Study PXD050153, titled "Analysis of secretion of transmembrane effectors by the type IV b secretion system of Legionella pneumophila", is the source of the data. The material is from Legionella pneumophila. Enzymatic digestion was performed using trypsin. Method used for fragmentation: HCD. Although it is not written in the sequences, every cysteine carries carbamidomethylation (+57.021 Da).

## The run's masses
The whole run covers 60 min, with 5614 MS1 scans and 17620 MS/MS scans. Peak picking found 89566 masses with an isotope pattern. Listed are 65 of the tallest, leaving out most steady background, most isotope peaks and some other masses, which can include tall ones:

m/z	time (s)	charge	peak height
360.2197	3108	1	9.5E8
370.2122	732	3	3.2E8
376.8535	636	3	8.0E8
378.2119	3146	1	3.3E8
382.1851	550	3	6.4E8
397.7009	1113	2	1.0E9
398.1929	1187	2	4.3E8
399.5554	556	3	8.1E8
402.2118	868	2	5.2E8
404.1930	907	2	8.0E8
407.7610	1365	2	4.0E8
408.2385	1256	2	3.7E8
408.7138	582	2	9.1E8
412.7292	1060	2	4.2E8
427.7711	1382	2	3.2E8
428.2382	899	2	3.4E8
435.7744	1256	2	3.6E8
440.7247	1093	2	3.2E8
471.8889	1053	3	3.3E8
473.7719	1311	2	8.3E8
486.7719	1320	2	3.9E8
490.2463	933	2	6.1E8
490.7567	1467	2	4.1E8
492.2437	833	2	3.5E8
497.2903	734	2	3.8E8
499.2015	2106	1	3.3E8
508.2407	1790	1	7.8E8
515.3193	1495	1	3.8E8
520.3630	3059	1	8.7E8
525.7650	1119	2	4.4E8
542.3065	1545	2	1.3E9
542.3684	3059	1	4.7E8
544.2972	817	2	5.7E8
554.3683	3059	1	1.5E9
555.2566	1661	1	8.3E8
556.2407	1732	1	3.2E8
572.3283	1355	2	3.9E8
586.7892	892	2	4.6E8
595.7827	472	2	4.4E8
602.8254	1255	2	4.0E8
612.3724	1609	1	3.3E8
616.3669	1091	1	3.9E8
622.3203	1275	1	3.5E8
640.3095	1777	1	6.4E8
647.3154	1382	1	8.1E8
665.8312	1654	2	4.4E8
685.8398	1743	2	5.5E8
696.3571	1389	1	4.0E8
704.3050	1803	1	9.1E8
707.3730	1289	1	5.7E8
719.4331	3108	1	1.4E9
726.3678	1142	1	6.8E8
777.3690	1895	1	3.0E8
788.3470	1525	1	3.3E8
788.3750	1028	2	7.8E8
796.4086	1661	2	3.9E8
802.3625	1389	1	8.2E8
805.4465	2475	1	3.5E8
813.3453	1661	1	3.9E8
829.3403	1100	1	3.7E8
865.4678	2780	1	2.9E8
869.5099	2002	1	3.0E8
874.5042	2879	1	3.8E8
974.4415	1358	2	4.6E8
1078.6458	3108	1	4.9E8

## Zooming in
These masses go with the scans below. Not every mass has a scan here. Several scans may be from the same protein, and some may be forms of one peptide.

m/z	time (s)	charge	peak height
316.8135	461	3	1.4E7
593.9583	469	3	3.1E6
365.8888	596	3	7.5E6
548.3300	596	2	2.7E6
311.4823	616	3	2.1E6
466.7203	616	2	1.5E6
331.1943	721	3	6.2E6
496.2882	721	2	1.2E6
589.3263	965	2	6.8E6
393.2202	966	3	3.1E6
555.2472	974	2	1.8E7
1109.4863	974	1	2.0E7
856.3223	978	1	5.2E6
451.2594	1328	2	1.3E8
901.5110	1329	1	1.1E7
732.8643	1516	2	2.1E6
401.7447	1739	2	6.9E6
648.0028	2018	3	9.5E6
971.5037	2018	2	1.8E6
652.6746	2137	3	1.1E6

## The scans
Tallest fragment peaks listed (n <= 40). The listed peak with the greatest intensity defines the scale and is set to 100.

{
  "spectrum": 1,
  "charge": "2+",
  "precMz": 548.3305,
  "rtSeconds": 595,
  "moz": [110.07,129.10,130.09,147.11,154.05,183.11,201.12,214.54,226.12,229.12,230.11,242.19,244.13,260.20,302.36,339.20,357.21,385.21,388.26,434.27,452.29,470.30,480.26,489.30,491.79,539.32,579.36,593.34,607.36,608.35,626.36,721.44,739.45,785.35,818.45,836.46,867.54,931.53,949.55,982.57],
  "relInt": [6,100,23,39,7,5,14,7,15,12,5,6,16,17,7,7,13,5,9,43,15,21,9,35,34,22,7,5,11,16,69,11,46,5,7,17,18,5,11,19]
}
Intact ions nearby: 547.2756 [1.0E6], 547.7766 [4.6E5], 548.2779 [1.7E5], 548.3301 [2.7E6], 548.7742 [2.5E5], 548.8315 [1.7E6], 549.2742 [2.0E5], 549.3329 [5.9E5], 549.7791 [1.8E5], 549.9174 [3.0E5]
Hits:
1. IDKLHTQIK (almost certain)
Source protein: CAP domain-containing protein (NCTC12000_01035, A0A378K2B5)
Identified fragments:
ion	m/z
immonium H	110.07
y1-18	129.10
y1-17	130.09
y1	147.11
a2	201.12
b2	229.12
TQ internal	230.11
y2-18	242.19
DK internal	244.13
y2	260.20
b3-18	339.20
b3	357.21
y3	388.26
y7^2	434.27
b4-18	452.29
b4	470.30
LHTQ internal	480.26
y4	489.30
y8^2	491.79
p-18^2	539.32
a5	579.36
b5	607.36
y5-18	608.35
y5	626.36
y6-18	721.44
y6	739.45
b7-18	818.45
b7	836.46
y7	867.54
b8-18	931.53
b8	949.55
y8	982.57

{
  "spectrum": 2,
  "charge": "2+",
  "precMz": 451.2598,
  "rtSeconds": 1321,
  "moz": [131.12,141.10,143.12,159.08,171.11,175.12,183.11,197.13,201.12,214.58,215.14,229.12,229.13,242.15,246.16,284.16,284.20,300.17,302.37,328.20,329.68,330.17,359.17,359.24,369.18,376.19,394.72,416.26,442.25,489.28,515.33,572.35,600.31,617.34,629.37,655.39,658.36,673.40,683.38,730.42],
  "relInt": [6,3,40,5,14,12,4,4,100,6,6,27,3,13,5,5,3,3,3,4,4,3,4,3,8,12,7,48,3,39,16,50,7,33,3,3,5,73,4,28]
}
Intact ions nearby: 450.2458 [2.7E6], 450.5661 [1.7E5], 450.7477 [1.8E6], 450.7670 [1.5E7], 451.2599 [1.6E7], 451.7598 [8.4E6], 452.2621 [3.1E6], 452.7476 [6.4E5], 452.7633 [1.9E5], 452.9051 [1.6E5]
Hits:
1. DLTGVGIAR (almost certain)
Source protein: CAP domain-containing protein (NCTC12000_01035, A0A378K2B5)
Identified fragments:
ion	m/z
GI-28 internal	143.12
TG internal	159.08
GI internal	171.11
y1	175.12
LT-18 internal	197.13
a2	201.12
LT internal	215.14
b2	229.12
y2-17	229.13
GIA internal	242.15
y2	246.16
y7-18^2	328.20
b3	330.17
y3	359.24
b4-18	369.18
y4	416.26
p-18^2	442.25
y5	515.33
y6	572.35
y7-18	655.39
y7	673.40

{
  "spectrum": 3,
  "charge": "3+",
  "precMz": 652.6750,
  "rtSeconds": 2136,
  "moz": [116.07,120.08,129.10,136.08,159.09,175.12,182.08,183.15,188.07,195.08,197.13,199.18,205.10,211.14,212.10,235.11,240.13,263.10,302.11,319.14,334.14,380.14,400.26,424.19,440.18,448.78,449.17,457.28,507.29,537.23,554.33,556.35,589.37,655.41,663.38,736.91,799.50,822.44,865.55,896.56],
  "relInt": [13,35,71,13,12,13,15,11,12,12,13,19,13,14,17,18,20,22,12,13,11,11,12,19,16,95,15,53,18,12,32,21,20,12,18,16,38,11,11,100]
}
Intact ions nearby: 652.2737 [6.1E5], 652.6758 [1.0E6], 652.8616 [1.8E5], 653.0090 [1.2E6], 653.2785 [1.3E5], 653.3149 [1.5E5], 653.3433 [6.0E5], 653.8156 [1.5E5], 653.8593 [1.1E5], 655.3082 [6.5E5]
Hits:
1. NPE[Methyl]EFGDEKPPITSLIR (less likely)
2. NPEE[Methyl]FGDEKPPITSLIR (less likely)
Source protein: Ribonuclease G (JBJ86_05475, A0AAN5PEY8), if the peptide is right
Identified fragments under the best match:
ion	m/z
immonium F	120.08
y1	175.12
PI-28 internal	183.15
b2-17	195.08
FG internal	205.10
PI internal	211.14
b2	212.10
EFG internal	334.14
y7^2	400.26
y8^2	448.78
EFGD internal	449.17
y5	589.37
y12^2	663.38
y13^2	736.91
y7	799.50
y8	896.56

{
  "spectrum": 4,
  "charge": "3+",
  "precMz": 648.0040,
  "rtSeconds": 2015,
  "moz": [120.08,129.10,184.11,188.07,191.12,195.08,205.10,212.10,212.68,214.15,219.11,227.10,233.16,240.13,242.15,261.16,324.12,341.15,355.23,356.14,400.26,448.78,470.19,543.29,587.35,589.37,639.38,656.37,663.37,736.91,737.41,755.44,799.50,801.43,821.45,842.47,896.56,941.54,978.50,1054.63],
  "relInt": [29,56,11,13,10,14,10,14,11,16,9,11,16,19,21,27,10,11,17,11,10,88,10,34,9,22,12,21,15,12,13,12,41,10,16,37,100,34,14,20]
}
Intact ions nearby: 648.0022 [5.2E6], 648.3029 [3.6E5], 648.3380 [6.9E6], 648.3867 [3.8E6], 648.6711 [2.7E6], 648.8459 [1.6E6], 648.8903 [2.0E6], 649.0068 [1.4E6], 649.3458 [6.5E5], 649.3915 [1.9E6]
Hits:
1. NPEEFGDEKPPITSLIR (highly likely)
Source protein: Ribonuclease G (JBJ86_05475, A0AAN5PEY8)
Identified fragments:
ion	m/z
immonium F	120.08
a2	184.11
b2-17	195.08
FG internal	205.10
b2	212.10
PE internal	227.10
b3-17	324.12
b3	341.15
PEE internal	356.14
y7^2	400.26
y8^2	448.78
b4	470.19
y5	589.37
y12^2	663.37
y13^2	736.91
y13^2+i	737.41
y7	799.50
y14^2	801.43
y8	896.56

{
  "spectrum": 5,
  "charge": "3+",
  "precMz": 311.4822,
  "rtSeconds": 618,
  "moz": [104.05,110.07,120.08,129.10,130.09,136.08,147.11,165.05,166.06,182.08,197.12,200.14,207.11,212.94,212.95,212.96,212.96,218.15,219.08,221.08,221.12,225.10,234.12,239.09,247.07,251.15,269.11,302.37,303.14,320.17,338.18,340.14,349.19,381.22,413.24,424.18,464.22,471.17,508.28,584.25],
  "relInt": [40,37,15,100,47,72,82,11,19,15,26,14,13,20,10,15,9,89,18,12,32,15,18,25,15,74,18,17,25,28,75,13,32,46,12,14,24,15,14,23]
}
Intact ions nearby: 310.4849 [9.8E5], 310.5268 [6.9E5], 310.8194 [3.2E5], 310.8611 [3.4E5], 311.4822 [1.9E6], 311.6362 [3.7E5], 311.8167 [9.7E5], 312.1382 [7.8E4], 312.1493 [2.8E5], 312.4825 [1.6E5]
Hits:
1. IHSMDMAK (almost certain)
Source protein: CAP domain-containing protein (NCTC12000_01035, A0A378K2B5)
Identified fragments:
ion	m/z
immonium M	104.05
immonium H	110.07
y1-18	129.10
y1-17	130.09
y1	147.11
y2-18	200.14
y2	218.15
SM internal	219.08
HS internal	225.10
MD internal	247.07
b2	251.15
b3-18	320.17
b3	338.18
y3	349.19
y4	464.22
HSMD internal	471.17
b5	584.25

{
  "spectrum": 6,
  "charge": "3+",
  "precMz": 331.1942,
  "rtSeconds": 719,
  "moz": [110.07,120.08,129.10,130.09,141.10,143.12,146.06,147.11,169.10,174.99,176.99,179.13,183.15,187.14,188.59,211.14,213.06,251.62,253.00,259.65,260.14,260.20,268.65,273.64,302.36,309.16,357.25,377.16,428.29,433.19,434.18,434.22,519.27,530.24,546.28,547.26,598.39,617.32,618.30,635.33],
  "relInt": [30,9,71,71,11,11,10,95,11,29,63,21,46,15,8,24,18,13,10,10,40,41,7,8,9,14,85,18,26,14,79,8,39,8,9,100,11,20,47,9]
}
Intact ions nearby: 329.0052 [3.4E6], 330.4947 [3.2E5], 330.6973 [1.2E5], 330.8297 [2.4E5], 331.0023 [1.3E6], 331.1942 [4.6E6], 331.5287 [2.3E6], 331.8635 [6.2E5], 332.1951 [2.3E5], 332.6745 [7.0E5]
Hits:
1. QQHGLAPLK (almost certain)
Source protein: CAP domain-containing protein (NCTC12000_01035, A0A378K2B5)
Identified fragments:
ion	m/z
immonium H	110.07
y1-18	129.10
y1-17	130.09
AP-28 internal	141.10
y1	147.11
AP internal	169.10
y3^2	179.13
PL-28 internal	183.15
b3-18^2	188.59
PL internal	211.14
y2	260.20
b5-18^2	273.64
b6-18^2	309.16
y3	357.25
b3-17	377.16
y4	428.29
b4-18	433.19
b4-17	434.18
b5-18	546.28
b5-17	547.26
y6	598.39
b6-18	617.32
b6-17	618.30
b6	635.33

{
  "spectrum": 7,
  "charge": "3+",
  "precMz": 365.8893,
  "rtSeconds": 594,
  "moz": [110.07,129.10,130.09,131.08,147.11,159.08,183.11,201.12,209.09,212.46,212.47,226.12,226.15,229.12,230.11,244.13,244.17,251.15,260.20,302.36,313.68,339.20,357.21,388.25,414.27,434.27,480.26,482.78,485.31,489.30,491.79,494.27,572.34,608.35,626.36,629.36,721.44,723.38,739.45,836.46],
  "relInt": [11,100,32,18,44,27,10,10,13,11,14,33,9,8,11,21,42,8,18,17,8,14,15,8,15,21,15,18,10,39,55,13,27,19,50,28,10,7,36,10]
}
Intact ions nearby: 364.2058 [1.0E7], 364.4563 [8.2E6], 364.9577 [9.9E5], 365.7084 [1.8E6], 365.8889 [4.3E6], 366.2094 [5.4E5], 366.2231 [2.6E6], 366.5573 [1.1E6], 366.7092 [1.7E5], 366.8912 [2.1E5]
Same neutral mass as scan 1, at another charge and at about the same time. The peaks in common include scan 1's y1, y2, y3, y4, y5, y6, y7^2 and y8^2.
Hits:
1. IDKLHTQIK (almost certain)
Source protein: CAP domain-containing protein (NCTC12000_01035, A0A378K2B5)
Identified fragments:
ion	m/z
immonium H	110.07
y1-18	129.10
y1-17	130.09
y1	147.11
a2	201.12
b2	229.12
TQ internal	230.11
DK internal	244.13
LH internal	251.15
y2	260.20
y5^2	313.68
b3-18	339.20
b3	357.21
y3	388.25
y7^2	434.27
LHTQ internal	480.26
y8-18^2	482.78
y4	489.30
y8^2	491.79
DKLH internal	494.27
y5-18	608.35
y5	626.36
y6-18	721.44
y6	739.45
b7	836.46

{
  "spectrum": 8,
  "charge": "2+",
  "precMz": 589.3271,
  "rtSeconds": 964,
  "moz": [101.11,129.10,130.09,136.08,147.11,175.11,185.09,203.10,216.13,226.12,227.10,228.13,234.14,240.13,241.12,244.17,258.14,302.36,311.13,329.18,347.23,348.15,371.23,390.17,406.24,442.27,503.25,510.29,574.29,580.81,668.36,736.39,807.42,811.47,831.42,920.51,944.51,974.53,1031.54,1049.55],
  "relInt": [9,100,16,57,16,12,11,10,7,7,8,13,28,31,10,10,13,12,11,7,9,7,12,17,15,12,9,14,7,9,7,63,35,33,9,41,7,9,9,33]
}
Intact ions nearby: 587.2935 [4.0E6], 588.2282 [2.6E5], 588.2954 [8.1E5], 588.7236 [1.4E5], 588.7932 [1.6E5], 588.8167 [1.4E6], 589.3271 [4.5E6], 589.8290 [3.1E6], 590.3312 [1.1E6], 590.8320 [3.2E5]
Hits:
1. KEIAPEYLSK (almost certain)
Source protein: Ribonuclease G (JBJ86_05475, A0AAN5PEY8)
Identified fragments:
ion	m/z
a1	101.11
y1-18	129.10
y1-17	130.09
immonium Y	136.08
y1	147.11
y2-18	216.13
PE internal	227.10
y2	234.14
b2-18	240.13
b2-17	241.12
b2	258.14
y3	347.23
b3	371.23
PEY internal	390.17
b4	442.27
PEYL internal	503.25
y4	510.29
p-17^2	580.81
b6	668.36
y6	736.39
y7	807.42
b7	831.42
y8	920.51
b8	944.51
b9	1031.54
y9	1049.55

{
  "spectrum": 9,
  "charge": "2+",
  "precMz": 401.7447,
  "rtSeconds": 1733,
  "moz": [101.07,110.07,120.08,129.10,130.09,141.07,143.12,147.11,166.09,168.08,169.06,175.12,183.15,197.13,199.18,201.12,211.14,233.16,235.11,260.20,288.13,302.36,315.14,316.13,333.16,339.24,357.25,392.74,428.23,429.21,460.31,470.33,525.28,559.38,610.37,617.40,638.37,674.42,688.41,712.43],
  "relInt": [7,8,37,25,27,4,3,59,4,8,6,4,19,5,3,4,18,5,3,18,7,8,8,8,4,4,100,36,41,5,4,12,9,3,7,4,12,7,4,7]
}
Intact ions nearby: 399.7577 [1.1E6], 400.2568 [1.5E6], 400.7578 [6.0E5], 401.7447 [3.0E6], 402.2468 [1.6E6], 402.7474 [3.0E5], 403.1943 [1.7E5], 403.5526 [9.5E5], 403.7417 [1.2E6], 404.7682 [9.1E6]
Hits:
1. QGFLPLK (almost certain)
Source protein: Ribonuclease G (JBJ86_05475, A0AAN5PEY8)
Identified fragments:
ion	m/z
a1	101.07
immonium F	120.08
y1-18	129.10
y1-17	130.09
y1	147.11
b2-18	168.08
b2-17	169.06
LP-28 internal	183.15
LP internal	211.14
y2	260.20
b3-18	315.14
b3-17	316.13
b3	333.16
y3-18	339.24
y3	357.25
p-18^2	392.74
b4-18	428.23
b4-17	429.21
y4	470.33
b5-18	525.28
y5	617.40
b6-18	638.37
y6	674.42

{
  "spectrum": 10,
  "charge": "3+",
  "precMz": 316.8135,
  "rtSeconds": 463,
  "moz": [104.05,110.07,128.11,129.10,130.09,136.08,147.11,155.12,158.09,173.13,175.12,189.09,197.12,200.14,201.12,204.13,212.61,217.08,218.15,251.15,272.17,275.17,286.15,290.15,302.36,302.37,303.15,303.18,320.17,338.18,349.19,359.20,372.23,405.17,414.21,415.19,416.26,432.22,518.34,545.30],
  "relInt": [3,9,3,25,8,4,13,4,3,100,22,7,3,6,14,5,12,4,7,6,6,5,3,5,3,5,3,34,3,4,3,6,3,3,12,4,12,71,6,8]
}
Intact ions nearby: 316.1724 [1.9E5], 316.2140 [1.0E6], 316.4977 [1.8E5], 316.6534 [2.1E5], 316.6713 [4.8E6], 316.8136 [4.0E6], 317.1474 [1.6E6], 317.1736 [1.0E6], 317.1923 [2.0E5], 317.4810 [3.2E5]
Relative to scan 5, the neutral mass is about 15.99 Da heavier. Recurring here: that scan's b2, b3, y1, y2 and y3.
Hits:
1. IHSM[Oxidation]DMAK (highly likely)
Source protein: CAP domain-containing protein (NCTC12000_01035, A0A378K2B5)
Identified fragments:
ion	m/z
immonium M	104.05
immonium H	110.07
y1-18	129.10
y1-17	130.09
y1	147.11
y2-18	200.14
y2-17	201.12
y2	218.15
b2	251.15
b3-18	320.17
b3	338.18
y3	349.19

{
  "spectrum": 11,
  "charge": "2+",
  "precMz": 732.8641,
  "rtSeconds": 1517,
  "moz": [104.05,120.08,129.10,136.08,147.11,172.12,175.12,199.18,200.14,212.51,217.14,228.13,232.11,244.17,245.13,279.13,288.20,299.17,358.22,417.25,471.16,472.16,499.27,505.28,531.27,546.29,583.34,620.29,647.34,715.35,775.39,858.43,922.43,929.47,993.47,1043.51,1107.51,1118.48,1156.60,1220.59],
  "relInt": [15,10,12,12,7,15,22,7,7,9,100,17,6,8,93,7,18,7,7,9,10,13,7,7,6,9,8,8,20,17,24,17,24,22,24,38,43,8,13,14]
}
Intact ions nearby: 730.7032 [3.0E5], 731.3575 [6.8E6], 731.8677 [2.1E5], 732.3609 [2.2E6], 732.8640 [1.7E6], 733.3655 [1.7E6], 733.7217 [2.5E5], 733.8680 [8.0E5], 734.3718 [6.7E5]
Hits:
1. MLINAM[Oxidation]QTEEIR (almost certain)
Source protein: Ribonuclease G (JBJ86_05475, A0AAN5PEY8)
Identified fragments:
ion	m/z
immonium M	104.05
y1	175.12
IN-28 internal	200.14
a2	217.14
IN internal	228.13
b2	245.13
y2	288.20
INA internal	299.17
b3	358.22
y3	417.25
y4	546.29
y5	647.34
y6	775.39
y7-64	858.43
y7	922.43
y8-64	929.47
y8	993.47
y9-64	1043.51
y9	1107.51
y10-64	1156.60
y10	1220.59

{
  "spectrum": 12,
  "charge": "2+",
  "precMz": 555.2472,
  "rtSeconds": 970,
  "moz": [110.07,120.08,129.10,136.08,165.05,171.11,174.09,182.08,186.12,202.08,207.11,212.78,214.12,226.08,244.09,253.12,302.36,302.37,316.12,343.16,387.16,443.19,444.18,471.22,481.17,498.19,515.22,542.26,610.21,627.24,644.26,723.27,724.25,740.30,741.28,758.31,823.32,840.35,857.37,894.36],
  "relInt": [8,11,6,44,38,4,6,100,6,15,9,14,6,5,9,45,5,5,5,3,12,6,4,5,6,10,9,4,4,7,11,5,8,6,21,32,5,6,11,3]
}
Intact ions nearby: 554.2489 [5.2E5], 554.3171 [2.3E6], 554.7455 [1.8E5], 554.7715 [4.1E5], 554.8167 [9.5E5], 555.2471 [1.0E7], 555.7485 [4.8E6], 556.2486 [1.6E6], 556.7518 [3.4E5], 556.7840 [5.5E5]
Hits:
1. NSNAGAENVAY (almost certain)
Source protein: CAP domain-containing protein (NCTC12000_01035, A0A378K2B5)
Identified fragments:
ion	m/z
immonium Y	136.08
VA internal	171.11
a2	174.09
y1	182.08
NV-28 internal	186.12
b2	202.08
NV internal	214.12
EN-18 internal	226.08
EN internal	244.09
y2	253.12
b3	316.12
ENV internal	343.16
b4	387.16
b5	444.18
b6-17	498.19
b6	515.22
b7-17	627.24
b7	644.26
b8-18	740.30
b8-17	741.28
b8	758.31
b9-17	840.35
b9	857.37

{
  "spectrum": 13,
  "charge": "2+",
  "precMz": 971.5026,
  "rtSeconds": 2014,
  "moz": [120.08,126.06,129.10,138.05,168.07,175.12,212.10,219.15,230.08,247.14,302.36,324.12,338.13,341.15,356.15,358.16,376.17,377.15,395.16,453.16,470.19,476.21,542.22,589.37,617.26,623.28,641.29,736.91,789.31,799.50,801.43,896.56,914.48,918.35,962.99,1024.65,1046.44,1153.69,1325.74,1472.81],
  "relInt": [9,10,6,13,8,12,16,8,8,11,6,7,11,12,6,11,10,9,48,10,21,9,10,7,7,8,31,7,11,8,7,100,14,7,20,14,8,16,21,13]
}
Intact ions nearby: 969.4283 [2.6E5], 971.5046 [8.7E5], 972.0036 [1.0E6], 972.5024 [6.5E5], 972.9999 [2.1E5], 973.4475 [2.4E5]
The same neutral mass as scan 4, at another charge and at about the same time. The peaks in common include scan 4's b2, b3, b4, y5, y7, y8, y13^2 and y14^2.
Hits:
1. NPEEFGDEKPPITSLIR (almost certain)
Source protein: Ribonuclease G (JBJ86_05475, A0AAN5PEY8)
Identified fragments:
ion	m/z
immonium F	120.08
y1	175.12
b2	212.10
b3-17	324.12
PEE-18 internal	338.13
b3	341.15
PEE internal	356.15
b4-17	453.16
b4	470.19
y5	589.37
b5	617.26
y13^2	736.91
b7	789.31
y7	799.50
y14^2	801.43
y8	896.56
y16^2	914.48
b8	918.35
p-17^2	962.99
y9	1024.65
b9	1046.44
y10	1153.69
y12	1325.74
y13	1472.81

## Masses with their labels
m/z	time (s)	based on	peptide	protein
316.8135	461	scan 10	IHSM[Oxidation]DMAK	CAP domain-containing protein (A0A378K2B5)
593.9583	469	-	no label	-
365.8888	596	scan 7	IDKLHTQIK	CAP domain-containing protein (A0A378K2B5)
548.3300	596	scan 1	IDKLHTQIK	CAP domain-containing protein (A0A378K2B5)
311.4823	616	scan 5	IHSMDMAK	CAP domain-containing protein (A0A378K2B5)
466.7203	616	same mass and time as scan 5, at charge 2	IHSMDMAK	CAP domain-containing protein (A0A378K2B5)
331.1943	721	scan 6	QQHGLAPLK	CAP domain-containing protein (A0A378K2B5)
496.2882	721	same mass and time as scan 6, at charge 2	QQHGLAPLK	CAP domain-containing protein (A0A378K2B5)
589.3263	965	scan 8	KEIAPEYLSK	Ribonuclease G (A0AAN5PEY8)
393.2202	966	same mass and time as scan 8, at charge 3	KEIAPEYLSK	Ribonuclease G (A0AAN5PEY8)
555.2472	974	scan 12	NSNAGAENVAY	CAP domain-containing protein (A0A378K2B5)
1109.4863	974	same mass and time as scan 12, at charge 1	NSNAGAENVAY	CAP domain-containing protein (A0A378K2B5)
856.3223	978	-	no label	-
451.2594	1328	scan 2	DLTGVGIAR	CAP domain-containing protein (A0A378K2B5)
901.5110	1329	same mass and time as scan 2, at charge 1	DLTGVGIAR	CAP domain-containing protein (A0A378K2B5)
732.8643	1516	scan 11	MLINAM[Oxidation]QTEEIR	Ribonuclease G (A0AAN5PEY8)
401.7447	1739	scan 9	QGFLPLK	Ribonuclease G (A0AAN5PEY8)
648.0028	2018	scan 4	NPEEFGDEKPPITSLIR	Ribonuclease G (A0AAN5PEY8)
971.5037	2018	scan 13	NPEEFGDEKPPITSLIR	Ribonuclease G (A0AAN5PEY8)
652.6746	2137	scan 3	NPE[Methyl]EFGDEKPPITSLIR (only a guess)	Ribonuclease G (A0AAN5PEY8), if the peptide is right

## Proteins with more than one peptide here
- Scans 1, 2, 5, 6, 7, 10 and 12: 5 peptides of CAP domain-containing protein (NCTC12000_01035, A0A378K2B5). These scans cover residues 51-59, 70-77, 91-110 and 137-145 of its 184 residues.
- Scans 4, 8, 9, 11 and 13: 4 peptides of Ribonuclease G (JBJ86_05475, A0AAN5PEY8). These scans cover residues 8-19 and 69-101 of its 667 residues. Scan 3 may belong here too.